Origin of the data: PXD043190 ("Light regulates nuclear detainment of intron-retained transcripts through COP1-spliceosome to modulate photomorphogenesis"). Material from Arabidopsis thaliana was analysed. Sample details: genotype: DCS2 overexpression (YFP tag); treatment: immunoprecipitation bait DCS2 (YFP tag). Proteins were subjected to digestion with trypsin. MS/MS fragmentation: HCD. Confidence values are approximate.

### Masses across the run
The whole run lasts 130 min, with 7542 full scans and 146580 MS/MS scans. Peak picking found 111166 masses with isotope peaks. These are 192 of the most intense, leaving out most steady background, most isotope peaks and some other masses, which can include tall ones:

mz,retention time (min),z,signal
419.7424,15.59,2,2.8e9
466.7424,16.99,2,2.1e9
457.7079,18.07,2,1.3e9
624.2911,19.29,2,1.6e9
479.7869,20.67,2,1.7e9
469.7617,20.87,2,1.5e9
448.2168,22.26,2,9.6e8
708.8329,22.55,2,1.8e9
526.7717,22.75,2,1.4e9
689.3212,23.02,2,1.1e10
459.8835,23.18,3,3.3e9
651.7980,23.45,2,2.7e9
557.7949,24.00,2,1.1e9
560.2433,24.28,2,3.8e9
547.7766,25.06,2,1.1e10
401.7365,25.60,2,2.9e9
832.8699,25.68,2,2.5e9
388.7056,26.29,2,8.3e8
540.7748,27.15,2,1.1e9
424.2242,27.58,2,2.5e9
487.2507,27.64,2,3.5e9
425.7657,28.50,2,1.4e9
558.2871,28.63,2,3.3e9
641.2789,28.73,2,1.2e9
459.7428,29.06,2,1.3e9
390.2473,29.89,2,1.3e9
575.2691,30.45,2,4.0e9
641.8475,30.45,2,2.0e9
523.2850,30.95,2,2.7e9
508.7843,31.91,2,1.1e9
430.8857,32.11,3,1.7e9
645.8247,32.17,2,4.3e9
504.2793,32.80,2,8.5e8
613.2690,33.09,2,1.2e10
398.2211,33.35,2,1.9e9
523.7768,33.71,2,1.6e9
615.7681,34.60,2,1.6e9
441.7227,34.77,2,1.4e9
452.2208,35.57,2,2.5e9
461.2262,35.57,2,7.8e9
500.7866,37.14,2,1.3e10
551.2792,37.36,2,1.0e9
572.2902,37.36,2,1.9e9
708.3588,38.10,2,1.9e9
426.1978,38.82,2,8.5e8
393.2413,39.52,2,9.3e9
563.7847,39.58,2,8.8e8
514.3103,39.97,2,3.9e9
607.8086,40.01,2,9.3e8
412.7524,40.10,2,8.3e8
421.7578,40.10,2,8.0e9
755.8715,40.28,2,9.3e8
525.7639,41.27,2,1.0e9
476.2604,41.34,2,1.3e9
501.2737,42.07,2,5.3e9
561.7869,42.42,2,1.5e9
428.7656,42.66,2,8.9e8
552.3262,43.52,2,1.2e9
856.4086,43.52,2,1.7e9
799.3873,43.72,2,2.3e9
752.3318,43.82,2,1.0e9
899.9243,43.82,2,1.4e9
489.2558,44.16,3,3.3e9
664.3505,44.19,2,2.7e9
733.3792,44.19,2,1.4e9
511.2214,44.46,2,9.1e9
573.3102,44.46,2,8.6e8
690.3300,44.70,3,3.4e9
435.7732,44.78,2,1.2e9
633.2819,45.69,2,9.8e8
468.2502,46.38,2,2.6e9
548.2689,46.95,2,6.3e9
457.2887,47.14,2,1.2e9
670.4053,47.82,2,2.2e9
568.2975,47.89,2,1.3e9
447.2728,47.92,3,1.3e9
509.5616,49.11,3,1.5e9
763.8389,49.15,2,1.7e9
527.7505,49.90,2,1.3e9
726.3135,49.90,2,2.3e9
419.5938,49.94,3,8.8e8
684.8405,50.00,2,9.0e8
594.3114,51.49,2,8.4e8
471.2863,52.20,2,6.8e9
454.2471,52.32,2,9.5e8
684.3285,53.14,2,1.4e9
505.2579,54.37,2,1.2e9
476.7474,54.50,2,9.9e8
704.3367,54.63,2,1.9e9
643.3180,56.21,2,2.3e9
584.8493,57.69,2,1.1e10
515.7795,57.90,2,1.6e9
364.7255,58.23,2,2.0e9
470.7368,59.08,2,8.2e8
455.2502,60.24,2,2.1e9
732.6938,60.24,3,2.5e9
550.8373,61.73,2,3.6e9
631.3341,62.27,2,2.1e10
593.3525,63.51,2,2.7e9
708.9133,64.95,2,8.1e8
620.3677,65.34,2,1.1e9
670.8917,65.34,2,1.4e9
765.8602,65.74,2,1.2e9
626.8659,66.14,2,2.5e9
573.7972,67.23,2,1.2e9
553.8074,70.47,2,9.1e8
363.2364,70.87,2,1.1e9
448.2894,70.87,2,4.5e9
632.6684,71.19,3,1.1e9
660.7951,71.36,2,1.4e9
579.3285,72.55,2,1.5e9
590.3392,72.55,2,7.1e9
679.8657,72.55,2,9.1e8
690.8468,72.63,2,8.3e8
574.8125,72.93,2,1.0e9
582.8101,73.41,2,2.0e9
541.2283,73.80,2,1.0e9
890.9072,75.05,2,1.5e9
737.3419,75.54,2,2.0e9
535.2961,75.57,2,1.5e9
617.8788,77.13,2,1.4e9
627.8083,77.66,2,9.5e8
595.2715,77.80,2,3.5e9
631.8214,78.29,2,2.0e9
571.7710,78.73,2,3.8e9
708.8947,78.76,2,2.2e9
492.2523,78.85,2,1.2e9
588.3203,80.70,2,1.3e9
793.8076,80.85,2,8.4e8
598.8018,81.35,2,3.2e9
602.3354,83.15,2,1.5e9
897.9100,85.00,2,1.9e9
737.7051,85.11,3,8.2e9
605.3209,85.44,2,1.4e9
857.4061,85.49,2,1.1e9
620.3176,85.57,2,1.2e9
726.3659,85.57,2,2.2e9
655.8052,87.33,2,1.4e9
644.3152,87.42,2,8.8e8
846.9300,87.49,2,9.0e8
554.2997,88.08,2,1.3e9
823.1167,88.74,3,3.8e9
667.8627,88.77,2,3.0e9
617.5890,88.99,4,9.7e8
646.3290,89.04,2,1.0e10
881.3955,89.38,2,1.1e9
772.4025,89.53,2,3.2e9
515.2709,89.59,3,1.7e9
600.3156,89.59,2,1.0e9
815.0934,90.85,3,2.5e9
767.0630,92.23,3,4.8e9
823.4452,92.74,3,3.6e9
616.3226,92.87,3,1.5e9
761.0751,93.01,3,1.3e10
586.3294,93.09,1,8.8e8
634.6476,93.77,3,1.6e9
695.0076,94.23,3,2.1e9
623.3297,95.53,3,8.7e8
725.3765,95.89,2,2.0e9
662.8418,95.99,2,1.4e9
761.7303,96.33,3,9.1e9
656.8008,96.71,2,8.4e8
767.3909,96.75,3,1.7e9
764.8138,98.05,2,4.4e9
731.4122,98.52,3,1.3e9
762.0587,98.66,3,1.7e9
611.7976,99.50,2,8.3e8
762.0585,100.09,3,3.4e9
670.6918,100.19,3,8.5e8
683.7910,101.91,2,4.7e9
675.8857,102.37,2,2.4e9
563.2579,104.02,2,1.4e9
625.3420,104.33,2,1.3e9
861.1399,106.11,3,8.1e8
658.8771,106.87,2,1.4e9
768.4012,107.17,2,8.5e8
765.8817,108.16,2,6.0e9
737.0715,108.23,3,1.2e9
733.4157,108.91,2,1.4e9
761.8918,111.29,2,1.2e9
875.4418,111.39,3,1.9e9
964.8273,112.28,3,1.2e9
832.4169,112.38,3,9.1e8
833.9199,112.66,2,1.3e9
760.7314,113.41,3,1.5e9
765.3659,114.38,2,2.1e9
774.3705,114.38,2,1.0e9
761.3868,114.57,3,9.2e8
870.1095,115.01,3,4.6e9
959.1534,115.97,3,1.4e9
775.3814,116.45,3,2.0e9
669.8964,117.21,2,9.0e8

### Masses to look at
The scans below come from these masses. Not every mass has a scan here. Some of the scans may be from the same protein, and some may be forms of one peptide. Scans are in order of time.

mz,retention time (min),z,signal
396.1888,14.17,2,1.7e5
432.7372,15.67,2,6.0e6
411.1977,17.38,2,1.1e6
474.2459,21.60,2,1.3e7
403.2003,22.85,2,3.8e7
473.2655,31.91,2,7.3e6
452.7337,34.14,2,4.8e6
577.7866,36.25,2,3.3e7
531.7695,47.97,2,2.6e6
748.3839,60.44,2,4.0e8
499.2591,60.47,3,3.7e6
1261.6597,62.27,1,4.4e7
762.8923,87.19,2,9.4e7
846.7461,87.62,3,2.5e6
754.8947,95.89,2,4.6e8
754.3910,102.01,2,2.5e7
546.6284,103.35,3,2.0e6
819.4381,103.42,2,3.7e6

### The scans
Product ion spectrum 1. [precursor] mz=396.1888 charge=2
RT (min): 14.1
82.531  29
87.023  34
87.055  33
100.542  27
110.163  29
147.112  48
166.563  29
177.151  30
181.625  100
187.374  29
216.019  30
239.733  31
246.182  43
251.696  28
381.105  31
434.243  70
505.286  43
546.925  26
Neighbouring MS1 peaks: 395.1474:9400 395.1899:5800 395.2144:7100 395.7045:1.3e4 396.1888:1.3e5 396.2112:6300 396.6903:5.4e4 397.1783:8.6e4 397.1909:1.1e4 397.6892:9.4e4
Likeliest peptide: NGDAGMVK
ID confidence: 98%
Alternatives: none found
Matched peaks: a1 87.06, y1 147.11, y2 246.18, y4 434.24, y5 505.29

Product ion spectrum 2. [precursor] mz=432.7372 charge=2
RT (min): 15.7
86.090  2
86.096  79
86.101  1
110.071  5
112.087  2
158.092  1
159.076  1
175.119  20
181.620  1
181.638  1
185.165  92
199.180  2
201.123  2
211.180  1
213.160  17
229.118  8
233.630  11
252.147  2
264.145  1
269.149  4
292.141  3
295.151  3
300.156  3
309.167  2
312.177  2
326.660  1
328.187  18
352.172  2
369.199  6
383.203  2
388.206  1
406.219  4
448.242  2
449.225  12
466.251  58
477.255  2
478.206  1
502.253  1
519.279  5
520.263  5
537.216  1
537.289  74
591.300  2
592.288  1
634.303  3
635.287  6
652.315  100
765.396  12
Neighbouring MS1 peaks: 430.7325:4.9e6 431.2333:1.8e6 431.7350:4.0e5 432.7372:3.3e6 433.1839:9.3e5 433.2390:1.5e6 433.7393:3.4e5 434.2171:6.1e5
Likeliest peptide: VIDAPGHR
ID confidence: 99%
Alternatives: none found
Matched peaks: L/I immonium 86.10, H immonium 110.07, R-NH3 immonium 112.09, y1-NH3 158.09, y1 175.12, a2 185.17, ID-CO internal 201.12, b2 213.16, ID internal 229.12, y4++ 233.63, y5++ 269.15, PGH internal 292.14, y2-NH3 295.15, IDA internal 300.16, y2 312.18, y6++ 326.66, b3 328.19, y3-NH3 352.17, y3 369.20, y7++ 383.20, y4-H2O 448.24, y4-NH3 449.23, y4 466.25, y5-NH3 520.26, y5 537.29, y6-H2O 634.30, y6-NH3 635.29, y6 652.32, y7 765.40

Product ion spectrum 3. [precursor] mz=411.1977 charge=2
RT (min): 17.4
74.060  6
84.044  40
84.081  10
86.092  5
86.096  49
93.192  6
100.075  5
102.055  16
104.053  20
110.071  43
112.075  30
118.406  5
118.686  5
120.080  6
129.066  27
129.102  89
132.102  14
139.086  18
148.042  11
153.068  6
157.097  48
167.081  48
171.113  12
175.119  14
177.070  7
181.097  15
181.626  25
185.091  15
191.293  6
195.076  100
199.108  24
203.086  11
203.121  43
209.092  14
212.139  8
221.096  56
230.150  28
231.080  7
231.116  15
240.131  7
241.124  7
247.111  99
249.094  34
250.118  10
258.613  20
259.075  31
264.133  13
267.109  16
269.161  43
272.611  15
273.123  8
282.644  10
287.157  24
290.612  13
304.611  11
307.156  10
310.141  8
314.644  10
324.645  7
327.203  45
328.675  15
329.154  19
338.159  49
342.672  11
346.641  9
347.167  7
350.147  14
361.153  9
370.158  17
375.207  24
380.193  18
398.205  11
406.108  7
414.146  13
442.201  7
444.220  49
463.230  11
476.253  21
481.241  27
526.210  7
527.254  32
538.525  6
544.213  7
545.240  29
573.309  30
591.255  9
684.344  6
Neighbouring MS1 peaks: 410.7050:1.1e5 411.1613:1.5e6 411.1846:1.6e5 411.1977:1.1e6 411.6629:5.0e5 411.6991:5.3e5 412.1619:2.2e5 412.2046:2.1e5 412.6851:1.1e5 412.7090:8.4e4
Likeliest peptide: M[Oxidation]TPTKPM
ID confidence: 95%
Alternatives: none found
Matched peaks: T immonium 74.06, K-NH3 immonium 84.08, M immonium 104.05, b2-CH4SO 185.09, a2 221.10, b2-H2O 231.08, y2 247.11, b2 249.09, y5++ 287.16, y6-H2O++ 328.68, y3 375.21, y4 476.25, y5 573.31

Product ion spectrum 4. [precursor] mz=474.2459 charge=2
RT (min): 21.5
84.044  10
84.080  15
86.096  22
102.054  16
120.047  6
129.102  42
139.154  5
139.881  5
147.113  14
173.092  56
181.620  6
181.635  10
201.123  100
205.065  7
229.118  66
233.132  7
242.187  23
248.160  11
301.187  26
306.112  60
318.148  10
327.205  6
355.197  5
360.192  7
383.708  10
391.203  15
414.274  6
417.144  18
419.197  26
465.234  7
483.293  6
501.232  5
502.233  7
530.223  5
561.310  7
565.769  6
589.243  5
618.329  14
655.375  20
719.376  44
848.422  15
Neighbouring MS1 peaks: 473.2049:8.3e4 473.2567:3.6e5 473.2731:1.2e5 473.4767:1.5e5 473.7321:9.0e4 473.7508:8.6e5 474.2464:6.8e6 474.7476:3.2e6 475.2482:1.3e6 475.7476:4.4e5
Likeliest peptide: VETGM[Oxidation]IKPG
ID confidence: 99%
Alternatives: none found
Matched peaks: E-H2O immonium 84.04, K-NH3 immonium 84.08, L/I immonium 86.10, E immonium 102.05, y2 173.09, a2 201.12, GM[Oxidation] internal 205.07, b2 229.12, IK internal 242.19, y3 301.19, TGM[Oxidation] internal 306.11, GM[Oxidation]I internal 318.15, y7++ 360.19, y4 414.27, TGM[Oxidation]I internal 419.20, y5 561.31, y6 618.33, y7-CH4SO 655.38, y7 719.38, y8 848.42

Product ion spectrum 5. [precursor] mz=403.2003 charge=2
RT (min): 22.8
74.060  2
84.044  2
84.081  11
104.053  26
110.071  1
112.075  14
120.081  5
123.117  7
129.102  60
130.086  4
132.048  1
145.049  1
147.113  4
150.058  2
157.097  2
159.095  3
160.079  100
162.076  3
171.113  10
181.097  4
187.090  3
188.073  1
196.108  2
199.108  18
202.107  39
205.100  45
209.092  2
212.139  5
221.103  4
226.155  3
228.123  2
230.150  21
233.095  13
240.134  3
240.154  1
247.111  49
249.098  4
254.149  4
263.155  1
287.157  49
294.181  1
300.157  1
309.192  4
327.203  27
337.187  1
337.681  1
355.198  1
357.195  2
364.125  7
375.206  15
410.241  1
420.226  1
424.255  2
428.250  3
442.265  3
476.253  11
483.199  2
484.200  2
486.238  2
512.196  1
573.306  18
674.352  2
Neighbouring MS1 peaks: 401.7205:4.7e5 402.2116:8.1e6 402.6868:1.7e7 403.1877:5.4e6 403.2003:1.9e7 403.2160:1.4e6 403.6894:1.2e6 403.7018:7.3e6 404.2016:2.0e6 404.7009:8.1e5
Against scan 3, the neutral mass is about 15.99 Da lighter. Recurring here: that scan's y2, y3, y4, y5 and y5++. Shifted by that mass: scan 3's b2 to 233.10.
Likeliest peptide: MTPTKPM
ID confidence: 99%
Alternatives: none found
Matched peaks: T immonium 74.06, K-NH3 immonium 84.08, M immonium 104.05, y1-H2O 132.05, y1 150.06, a2 205.10, b2 233.10, y2 247.11, y5++ 287.16, TPT internal 300.16, PTK-H2O internal 309.19, PTK internal 327.20, y6++ 337.68, y3-H2O 357.20, y3 375.21, PTKP internal 424.26, TPTK internal 428.25, y4 476.25, y5 573.31, y6 674.35

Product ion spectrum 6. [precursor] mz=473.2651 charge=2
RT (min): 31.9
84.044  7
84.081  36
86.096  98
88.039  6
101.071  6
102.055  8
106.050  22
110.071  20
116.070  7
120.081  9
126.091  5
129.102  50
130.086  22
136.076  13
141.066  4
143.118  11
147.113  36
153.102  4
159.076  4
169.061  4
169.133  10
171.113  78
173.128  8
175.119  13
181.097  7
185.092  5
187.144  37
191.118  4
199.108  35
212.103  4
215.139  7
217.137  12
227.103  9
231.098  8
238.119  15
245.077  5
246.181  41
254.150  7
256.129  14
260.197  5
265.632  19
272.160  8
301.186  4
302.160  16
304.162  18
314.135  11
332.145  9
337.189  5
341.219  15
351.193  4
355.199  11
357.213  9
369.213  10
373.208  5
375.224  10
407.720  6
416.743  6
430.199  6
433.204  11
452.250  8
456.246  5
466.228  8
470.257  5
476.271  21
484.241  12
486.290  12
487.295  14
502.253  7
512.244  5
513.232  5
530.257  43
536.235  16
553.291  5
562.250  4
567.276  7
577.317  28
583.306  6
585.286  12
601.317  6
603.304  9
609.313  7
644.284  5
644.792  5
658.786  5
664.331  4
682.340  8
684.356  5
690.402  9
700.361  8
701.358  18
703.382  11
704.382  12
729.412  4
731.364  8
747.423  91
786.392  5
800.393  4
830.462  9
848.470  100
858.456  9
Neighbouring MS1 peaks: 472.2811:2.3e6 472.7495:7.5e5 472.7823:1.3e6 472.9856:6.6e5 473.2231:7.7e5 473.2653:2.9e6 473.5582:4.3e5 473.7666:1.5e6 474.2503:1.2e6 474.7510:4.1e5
Likeliest peptide: PTGLTTEVK
ID confidence: 99%
Alternatives: none found
Matched peaks: E-H2O immonium 84.04, K-NH3 immonium 84.08, L/I immonium 86.10, E immonium 102.06, y1-H2O 129.10, y1-NH3 130.09, TG-H2O internal 141.07, y1 147.11, TG internal 159.08, a2 171.11, b2-H2O 181.10, LT-CO internal 187.14, b2 199.11, LT internal 215.14, TE internal 231.10, b3-H2O 238.12, y2 246.18, TGL-H2O internal 254.15, b3 256.13, TGL internal 272.16, TTE-H2O internal 314.14, TTE internal 332.15, y6-NH3++ 337.19, a4 341.22, y3-H2O 357.21, b4 369.21, TGLT internal 373.21, y3 375.22, b5-H2O 452.25, b5 470.26, y4 476.27, y5 577.32, b7-H2O 682.34, y6 690.40, y7-H2O 729.41, y7 747.42, y8-H2O 830.46, y8 848.47

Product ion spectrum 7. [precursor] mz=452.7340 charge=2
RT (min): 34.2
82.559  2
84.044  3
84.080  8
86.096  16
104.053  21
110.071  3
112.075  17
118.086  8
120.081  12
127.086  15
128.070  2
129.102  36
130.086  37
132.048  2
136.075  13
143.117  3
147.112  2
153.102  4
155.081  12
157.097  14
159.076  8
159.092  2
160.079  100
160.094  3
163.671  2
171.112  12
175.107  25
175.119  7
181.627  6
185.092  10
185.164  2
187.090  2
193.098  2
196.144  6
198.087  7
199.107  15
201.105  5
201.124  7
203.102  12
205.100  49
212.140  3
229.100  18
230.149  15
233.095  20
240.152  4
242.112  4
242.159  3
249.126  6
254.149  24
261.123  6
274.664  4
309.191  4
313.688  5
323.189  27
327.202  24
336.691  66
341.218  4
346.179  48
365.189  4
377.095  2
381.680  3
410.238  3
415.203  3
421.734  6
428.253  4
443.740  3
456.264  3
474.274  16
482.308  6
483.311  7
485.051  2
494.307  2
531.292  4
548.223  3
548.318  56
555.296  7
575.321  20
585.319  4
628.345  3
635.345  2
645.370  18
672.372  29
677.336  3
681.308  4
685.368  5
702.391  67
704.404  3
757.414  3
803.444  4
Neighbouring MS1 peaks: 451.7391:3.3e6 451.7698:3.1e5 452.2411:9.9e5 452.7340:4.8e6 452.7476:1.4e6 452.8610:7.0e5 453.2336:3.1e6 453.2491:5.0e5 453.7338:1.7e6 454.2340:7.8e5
Against scan 5, the neutral mass is about 99.07 Da heavier. The peaks in common include scan 5's b2. Moved by the same mass: that scan's y1 to 249.13 (y2 here), y2 to 346.18 (y3 here), y3 to 474.27 (y4 here), y4 to 575.32 (y5 here), y5 to 672.37 (y6 here).
Likeliest peptide: MTPTKPMV
ID confidence: 99%
Alternatives: none found
Matched peaks: K-NH3 immonium 84.08, M immonium 104.05, y1 118.09, a2 205.10, b2 233.10, y2 249.13, PTK-H2O internal 309.19, PTK internal 327.20, y6++ 336.69, y3 346.18, y4-H2O 456.26, y4 474.27, PTKPM internal 555.30, y5 575.32, y6 672.37

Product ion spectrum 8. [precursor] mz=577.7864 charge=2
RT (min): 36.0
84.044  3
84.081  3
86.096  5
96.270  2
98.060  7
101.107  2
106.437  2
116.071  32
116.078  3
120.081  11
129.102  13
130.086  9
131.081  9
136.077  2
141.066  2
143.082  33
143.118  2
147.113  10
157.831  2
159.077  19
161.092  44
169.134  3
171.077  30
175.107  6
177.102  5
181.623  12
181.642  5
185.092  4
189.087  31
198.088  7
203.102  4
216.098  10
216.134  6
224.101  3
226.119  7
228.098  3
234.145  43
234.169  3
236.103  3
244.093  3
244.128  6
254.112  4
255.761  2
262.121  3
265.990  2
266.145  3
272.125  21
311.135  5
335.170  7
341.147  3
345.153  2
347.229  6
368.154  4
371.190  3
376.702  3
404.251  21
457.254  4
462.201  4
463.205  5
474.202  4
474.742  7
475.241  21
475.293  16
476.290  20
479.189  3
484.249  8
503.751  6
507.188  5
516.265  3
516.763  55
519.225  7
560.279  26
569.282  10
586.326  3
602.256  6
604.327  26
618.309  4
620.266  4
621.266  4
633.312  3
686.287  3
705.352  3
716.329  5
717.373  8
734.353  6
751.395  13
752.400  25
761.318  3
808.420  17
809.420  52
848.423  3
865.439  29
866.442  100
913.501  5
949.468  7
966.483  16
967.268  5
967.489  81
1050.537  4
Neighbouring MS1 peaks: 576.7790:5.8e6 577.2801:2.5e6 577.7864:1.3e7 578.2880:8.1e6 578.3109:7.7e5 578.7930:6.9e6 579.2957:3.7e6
Likeliest peptide: STTGGFEAGISK
ID confidence: 99%
Alternatives: none found
Matched peaks: E-H2O immonium 84.04, K-NH3 immonium 84.08, L/I immonium 86.10, K immonium 101.11, F immonium 120.08, y1-H2O 129.10, y1-NH3 130.09, y1 147.11, a2 161.09, b2-H2O 171.08, b2 189.09, TGG-H2O internal 198.09, TGG internal 216.10, y2-H2O 216.13, y2 234.15, GGF internal 262.12, b3-H2O 272.13, y3 347.23, EAGI internal 371.19, y4 404.25, y10-H2O++ 474.74, y6 604.33, y7 751.40, y8 808.42, y9-NH3 848.42, y9 865.44, y10-NH3 949.47, y10 966.48

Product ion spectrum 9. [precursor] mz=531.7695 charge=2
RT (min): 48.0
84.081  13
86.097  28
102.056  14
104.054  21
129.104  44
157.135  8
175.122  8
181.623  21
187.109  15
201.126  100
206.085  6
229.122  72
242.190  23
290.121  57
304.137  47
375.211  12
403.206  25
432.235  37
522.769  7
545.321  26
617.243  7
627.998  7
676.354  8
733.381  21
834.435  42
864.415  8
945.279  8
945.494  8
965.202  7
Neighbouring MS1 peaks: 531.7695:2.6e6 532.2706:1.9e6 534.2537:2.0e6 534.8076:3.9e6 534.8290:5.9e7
Compared with scan 4, the neutral mass is about 115.05 Da heavier. The peaks in common include scan 4's b2. Shifted by that mass: scan 4's y6 to 733.38 (y7 here), y7 to 834.44 (y8 here).
Likeliest peptide: VETGMIKPGM
ID confidence: 99%
Alternatives: none found
Matched peaks: K-NH3 immonium 84.08, L/I immonium 86.10, E immonium 102.06, M immonium 104.05, a2 201.13, b2 229.12, IK internal 242.19, TGM internal 290.12, y3 304.14, TGMI internal 403.21, y4 432.24, precursor-H2O++ 522.77, y5 545.32, y7 733.38, y8 834.44

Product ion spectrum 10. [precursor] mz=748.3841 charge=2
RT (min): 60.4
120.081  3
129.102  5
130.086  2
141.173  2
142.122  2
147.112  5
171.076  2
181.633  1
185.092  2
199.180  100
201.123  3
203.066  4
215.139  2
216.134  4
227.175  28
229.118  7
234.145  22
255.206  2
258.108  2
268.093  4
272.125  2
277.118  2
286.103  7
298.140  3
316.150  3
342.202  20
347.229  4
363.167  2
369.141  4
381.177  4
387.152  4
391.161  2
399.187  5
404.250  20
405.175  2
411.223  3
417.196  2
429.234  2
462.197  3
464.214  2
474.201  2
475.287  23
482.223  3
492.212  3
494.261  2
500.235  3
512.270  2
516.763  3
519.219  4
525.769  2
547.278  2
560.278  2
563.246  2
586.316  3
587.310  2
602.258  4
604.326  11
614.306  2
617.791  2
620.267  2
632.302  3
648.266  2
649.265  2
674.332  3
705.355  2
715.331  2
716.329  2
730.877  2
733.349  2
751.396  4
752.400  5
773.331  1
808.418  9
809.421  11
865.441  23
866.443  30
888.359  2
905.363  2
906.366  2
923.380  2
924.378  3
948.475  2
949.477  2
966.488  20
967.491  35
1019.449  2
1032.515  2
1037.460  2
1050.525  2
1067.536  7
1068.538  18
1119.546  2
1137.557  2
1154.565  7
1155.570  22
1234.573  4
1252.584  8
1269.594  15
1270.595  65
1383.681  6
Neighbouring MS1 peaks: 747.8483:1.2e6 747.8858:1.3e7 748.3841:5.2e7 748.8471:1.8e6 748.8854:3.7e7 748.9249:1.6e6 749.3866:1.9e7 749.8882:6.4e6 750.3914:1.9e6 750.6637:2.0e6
Against scan 8, this peptide measures about 341.20 Da heavier. Shared peaks include that scan's y2, y3, y4, y6, y7, y8, y9 and y10.
Likeliest peptide: IIDSTTGGFEAGISK
ID confidence: 99%
Alternatives: none found
Matched peaks: F immonium 120.08, y1-H2O 129.10, y1-NH3 130.09, y1 147.11, a2 199.18, IS internal 201.12, DS internal 203.07, y2-H2O 216.13, b2 227.18, ID internal 229.12, y2 234.15, EAG internal 258.11, FE internal 277.12, IDS-H2O internal 298.14, IDS internal 316.15, b3 342.20, y3 347.23, TGGF internal 363.17, GGFE internal 391.16, y4 404.25, GFEA internal 405.18, b4-H2O 411.22, IDST internal 417.20, b4 429.23, y5 475.29, b5-H2O 512.27, y6-H2O 586.32, y6 604.33, y7 751.40, y8 808.42, y9 865.44, y10-H2O 948.48, y10 966.49, y11 1067.54, y12 1154.57, y13 1269.59

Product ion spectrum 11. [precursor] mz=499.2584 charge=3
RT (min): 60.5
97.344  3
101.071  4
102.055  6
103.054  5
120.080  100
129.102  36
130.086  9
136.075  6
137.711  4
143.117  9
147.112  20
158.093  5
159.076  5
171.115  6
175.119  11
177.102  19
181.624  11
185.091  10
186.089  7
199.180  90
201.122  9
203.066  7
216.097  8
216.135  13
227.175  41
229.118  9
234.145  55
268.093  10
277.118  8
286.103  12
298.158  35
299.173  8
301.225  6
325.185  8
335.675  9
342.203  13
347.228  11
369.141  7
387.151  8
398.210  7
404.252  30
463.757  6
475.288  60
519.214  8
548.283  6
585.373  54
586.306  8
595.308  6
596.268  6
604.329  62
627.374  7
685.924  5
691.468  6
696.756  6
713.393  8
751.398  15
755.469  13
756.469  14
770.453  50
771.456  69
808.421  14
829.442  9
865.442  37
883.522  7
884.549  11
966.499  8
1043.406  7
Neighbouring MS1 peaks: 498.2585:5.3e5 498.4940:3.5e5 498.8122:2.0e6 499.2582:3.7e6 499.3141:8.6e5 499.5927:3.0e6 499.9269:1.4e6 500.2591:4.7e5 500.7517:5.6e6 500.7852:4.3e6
The same neutral mass as scan 10, at another charge and at about the same time. The peaks in common include that scan's y2, y3, y4, y5, y6, y7, y8 and y9.
Likeliest peptide: IIDSTTGGFEAGISK
ID confidence: 99%
Alternatives: none found
Matched peaks: E immonium 102.06, F immonium 120.08, y1-H2O 129.10, y1-NH3 130.09, y1 147.11, TG internal 159.08, a2 199.18, IS internal 201.12, DS internal 203.07, TGG internal 216.10, y2-H2O 216.14, b2 227.18, ID internal 229.12, y2 234.15, FE internal 277.12, b3 342.20, y3 347.23, y4 404.25, y5 475.29, y6 604.33, y7 751.40, y8 808.42, y9 865.44

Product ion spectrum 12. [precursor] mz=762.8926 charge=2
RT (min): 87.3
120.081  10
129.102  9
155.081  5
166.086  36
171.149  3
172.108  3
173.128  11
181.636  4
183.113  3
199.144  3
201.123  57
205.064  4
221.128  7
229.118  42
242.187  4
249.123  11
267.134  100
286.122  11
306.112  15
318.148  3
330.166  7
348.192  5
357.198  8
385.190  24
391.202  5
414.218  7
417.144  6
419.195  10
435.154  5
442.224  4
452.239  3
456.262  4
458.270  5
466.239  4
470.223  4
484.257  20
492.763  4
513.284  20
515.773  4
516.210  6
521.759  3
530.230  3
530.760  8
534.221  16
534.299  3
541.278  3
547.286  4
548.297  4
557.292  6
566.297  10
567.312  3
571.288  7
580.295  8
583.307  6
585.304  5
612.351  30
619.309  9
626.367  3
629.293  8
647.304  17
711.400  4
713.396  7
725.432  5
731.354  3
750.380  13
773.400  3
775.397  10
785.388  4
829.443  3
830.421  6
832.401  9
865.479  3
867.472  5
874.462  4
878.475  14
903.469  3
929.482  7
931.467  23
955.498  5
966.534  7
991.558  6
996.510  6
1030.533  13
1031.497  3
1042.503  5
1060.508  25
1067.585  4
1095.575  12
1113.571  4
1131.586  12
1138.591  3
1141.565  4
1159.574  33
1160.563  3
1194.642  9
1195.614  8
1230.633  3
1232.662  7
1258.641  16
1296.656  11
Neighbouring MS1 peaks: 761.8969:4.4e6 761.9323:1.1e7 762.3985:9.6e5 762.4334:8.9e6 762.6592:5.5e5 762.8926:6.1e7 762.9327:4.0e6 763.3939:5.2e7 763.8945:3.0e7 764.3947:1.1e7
Compared with scan 4, the neutral mass is about 577.29 Da heavier. Shared peaks include that scan's b2. Shifted by that mass: scan 4's y2 to 750.38 (y7 here), y3 to 878.48 (y8 here), y4 to 991.56 (y9 here), y5 to 1138.59 (y10 here), y6 to 1195.61 (y11 here).
Likeliest peptide: VETGM[Oxidation]IKPGMVVTF
ID confidence: 99%
Alternatives: none found
Matched peaks: F immonium 120.08, PG internal 155.08, y1 166.09, VV-CO internal 171.15, VV internal 199.14, a2 201.12, GM[Oxidation] internal 205.06, b2 229.12, IK internal 242.19, y2-H2O 249.12, y2 267.13, PGM internal 286.12, TGM[Oxidation] internal 306.11, GM[Oxidation]I internal 318.15, b3 330.17, y3-H2O 348.19, PGMV internal 385.19, KPGM internal 414.22, TGM[Oxidation]I internal 419.20, ETGM[Oxidation] internal 435.15, b5-CH4SO 470.22, PGMVV internal 484.26, b5-H2O 516.21, b10-H2O++ 521.76, b10++ 530.76, b5 534.22, b11-H2O++ 571.29, b11++ 580.30, b6-CH4SO 583.31, PGMVVT internal 585.30, a6 619.31, b6-H2O 629.29, b6 647.30, b7-CH4SO 711.40, y7 750.38, b7 775.40, y8 878.48, b9 929.48, y9 991.56, b10-CH4SO 996.51, b10-H2O 1042.50, b10 1060.51, b11-CH4SO 1095.58, a11 1131.59, y10 1138.59, b11-H2O 1141.57, b11 1159.57, b12-CH4SO 1194.64, y11 1195.61, y12-CH4SO 1232.66, b12 1258.64, y12 1296.66

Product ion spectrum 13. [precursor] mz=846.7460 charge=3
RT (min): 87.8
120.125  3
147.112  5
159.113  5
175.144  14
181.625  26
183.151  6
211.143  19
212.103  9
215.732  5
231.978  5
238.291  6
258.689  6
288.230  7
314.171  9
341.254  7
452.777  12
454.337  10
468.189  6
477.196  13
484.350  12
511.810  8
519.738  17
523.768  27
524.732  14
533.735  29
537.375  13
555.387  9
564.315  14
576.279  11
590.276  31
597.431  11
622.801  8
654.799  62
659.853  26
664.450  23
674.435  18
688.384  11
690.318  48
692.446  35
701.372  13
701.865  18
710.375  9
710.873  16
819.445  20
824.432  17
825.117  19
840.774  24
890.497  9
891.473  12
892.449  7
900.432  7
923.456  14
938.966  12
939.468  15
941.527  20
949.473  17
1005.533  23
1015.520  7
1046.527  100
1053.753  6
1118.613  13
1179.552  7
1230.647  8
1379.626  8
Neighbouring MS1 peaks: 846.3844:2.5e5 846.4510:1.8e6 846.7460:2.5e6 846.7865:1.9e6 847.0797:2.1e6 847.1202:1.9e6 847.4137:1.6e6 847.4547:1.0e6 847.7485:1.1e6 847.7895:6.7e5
Likeliest peptide: SVEM[Oxidation]HHESLLEALPGDNVGFNVK
ID confidence: 90%
Alternatives: none found
Matched peaks: y1 147.11, a2 159.11, LEA internal 314.17, b8-H2O++ 468.19, b8++ 477.20, y10++ 523.77, b9-H2O++ 524.73, b9++ 533.74, y5 564.32, b10++ 590.28, b11++ 654.80, b12++ 690.32, y8 892.45, y9 949.47, y10 1046.53, b10 1179.55, y12 1230.65, b12 1379.63

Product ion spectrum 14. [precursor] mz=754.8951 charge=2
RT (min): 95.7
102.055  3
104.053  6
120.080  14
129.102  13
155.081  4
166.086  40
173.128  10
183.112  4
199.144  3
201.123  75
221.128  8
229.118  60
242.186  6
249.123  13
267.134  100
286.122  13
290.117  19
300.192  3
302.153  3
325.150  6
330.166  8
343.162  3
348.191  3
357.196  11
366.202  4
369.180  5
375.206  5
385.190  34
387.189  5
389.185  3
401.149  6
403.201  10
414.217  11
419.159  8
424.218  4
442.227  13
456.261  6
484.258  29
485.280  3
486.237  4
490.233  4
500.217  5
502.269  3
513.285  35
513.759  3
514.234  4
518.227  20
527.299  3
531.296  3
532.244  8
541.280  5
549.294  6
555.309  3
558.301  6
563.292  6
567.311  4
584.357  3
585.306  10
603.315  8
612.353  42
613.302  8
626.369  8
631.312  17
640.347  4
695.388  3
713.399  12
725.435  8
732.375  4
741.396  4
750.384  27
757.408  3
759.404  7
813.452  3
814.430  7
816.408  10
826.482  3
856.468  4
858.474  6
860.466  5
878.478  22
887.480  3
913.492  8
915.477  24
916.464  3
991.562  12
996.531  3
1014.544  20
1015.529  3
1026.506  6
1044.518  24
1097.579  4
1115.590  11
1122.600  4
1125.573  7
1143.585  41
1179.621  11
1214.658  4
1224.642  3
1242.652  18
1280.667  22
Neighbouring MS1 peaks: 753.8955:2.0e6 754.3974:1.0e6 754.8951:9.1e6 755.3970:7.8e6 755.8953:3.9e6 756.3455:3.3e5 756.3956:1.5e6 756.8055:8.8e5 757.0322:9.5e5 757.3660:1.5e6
Against scan 12, this peptide measures about 16.00 Da lighter. Shared peaks include scan 12's b2, b3, y1, y2, y7, y8 and y9. Moved by the same mass: scan 12's b5 to 518.23, b6 to 631.31, b7 to 759.40, b10 to 1044.52, b11 to 1143.59.
Likeliest peptide: VETGMIKPGMVVTF
ID confidence: 99%
Alternatives: none found
Matched peaks: E immonium 102.06, M immonium 104.05, F immonium 120.08, PG internal 155.08, y1 166.09, VV internal 199.14, a2 201.12, b2 229.12, IK internal 242.19, y2-H2O 249.12, y2 267.13, PGM internal 286.12, TGM internal 290.12, VVT internal 300.19, GMI internal 302.15, b3 330.17, y3-H2O 348.19, y3 366.20, b4-H2O 369.18, PGMV internal 385.19, b4 387.19, TGMI internal 403.20, KPGM internal 414.22, ETGM internal 419.16, PGMVV internal 484.26, a5 490.23, b5-H2O 500.22, b10-H2O++ 513.76, b5 518.23, b11-H2O++ 563.29, PGMVVT internal 585.31, a6 603.32, b6-H2O 613.30, b6 631.31, y7-H2O 732.38, b7-H2O 741.40, y7 750.38, b7 759.40, b8 856.47, y8-H2O 860.47, y8 878.48, y9 991.56, b10-H2O 1026.51, b10 1044.52, a11 1115.59, y10 1122.60, b11-H2O 1125.57, b11 1143.59, y11 1179.62, a12 1214.66, b12-H2O 1224.64, b12 1242.65, y12 1280.67

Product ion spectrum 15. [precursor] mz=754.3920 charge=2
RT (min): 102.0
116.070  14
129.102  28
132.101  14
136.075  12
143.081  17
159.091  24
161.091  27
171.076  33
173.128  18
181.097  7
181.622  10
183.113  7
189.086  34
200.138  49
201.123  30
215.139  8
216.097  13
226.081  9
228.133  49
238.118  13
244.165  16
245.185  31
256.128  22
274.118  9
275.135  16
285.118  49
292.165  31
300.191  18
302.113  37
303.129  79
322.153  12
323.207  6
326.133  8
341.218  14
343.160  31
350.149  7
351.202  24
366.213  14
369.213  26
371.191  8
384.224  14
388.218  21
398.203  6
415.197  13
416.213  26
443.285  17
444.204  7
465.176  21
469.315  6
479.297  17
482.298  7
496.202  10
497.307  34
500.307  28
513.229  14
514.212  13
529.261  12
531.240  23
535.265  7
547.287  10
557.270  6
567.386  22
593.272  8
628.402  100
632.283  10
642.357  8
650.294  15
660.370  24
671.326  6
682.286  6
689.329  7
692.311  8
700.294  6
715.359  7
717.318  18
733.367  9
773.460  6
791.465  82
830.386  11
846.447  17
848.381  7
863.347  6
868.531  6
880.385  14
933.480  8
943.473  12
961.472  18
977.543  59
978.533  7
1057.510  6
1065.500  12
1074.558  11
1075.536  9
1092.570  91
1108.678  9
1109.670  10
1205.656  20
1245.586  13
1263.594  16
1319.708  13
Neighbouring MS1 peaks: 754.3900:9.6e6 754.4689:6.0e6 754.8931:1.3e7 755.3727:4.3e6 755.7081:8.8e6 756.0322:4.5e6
Likeliest peptide: STNLDWYKGPTLL
ID confidence: 99%
Alternatives: none found
Matched peaks: y1 132.10, Y immonium 136.08, W immonium 159.09, a2 161.09, b2-H2O 171.08, b2 189.09, NL-CO internal 200.14, TL internal 215.14, TN internal 216.10, NL internal 228.13, GPT-H2O internal 238.12, y2 245.19, GPT internal 256.13, DW-CO internal 274.12, a3 275.14, b3-H2O 285.12, YK internal 292.17, DW internal 302.11, b3 303.13, WY-CO internal 322.15, NLD internal 343.16, WY internal 350.15, GPTL internal 369.21, KGPT internal 384.22, a4 388.22, b4-H2O 398.20, LDW internal 415.20, b4 416.21, y4 443.29, DWY internal 465.18, y5-H2O 482.30, y5 500.31, b5-H2O 513.23, b5-NH3 514.21, b5 531.24, WYKG internal 535.27, DWYK internal 593.27, y6 628.40, a6 689.33, b6-NH3 700.29, b6 717.32, y7-H2O 773.46, y7 791.47, b7 880.39, y8 977.54, b9 1065.50, y9-H2O 1074.56, y9-NH3 1075.54, y9 1092.57, y10 1205.66, b11-H2O 1245.59, b11 1263.59, y11 1319.71

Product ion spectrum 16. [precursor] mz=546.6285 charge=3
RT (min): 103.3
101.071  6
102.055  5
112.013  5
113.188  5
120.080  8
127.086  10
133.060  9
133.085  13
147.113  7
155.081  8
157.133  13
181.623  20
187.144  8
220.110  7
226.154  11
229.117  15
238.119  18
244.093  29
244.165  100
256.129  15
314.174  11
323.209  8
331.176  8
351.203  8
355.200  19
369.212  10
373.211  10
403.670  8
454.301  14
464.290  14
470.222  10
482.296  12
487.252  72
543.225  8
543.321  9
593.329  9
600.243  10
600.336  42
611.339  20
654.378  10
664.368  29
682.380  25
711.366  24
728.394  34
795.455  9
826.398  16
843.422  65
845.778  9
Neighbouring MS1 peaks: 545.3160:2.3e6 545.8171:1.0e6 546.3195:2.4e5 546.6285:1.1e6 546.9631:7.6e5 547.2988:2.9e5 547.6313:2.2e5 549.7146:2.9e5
Likeliest peptide: GPTLLEALDQINEPK
ID confidence: 99%
Alternatives: none found
Matched peaks: Q immonium 101.07, E immonium 102.06, a2 127.09, y1 147.11, b2 155.08, y2-H2O 226.15, LD internal 229.12, b3-H2O 238.12, DQ internal 244.09, y2 244.17, b3 256.13, b4-H2O 351.20, y3-H2O 355.20, b4 369.21, y3 373.21, a5 454.30, b5-H2O 464.29, y4-NH3 470.22, b5 482.30, y4 487.25, b6-H2O 593.33, y5 600.34, b6 611.34, a7 654.38, b7-H2O 664.37, b7 682.38, y6-NH3 711.37, y6 728.39, b8 795.46, y7-NH3 826.40, y7 843.42

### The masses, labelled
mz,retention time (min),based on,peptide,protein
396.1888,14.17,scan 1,NGDAGMVK,A1
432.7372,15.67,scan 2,VIDAPGHR,A1
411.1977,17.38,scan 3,M[Oxidation]TPTKPM,A1
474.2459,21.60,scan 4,VETGM[Oxidation]IKPG,A1
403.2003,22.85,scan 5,MTPTKPM,A1
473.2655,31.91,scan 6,PTGLTTEVK,A1
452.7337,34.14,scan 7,MTPTKPMV,A1
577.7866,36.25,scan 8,STTGGFEAGISK,A1
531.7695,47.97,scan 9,VETGMIKPGM,A1
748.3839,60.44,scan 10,IIDSTTGGFEAGISK,A1
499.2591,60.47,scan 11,IIDSTTGGFEAGISK,A1
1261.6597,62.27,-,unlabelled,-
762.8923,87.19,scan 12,VETGM[Oxidation]IKPGMVVTF,A1
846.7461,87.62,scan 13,SVEM[Oxidation]HHESLLEALPGDNVGFNVK,A1
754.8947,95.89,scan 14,VETGMIKPGMVVTF,A1
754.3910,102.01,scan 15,STNLDWYKGPTLL,A1
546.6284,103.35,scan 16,GPTLLEALDQINEPK,A1
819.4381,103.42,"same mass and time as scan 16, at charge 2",GPTLLEALDQINEPK,A1

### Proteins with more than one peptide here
- Scans 1, 2, 3, 4, 5, 6, 7, 8, 9, 10, 11, 12, 13, 14, 15 and 16: 13 peptides of Elongation factor 1-alpha 1 (A1, P0DH99). These scans cover residues 89-96, 115-129, 205-227, 255-268, 270-301 and 384-399 of its 449 residues.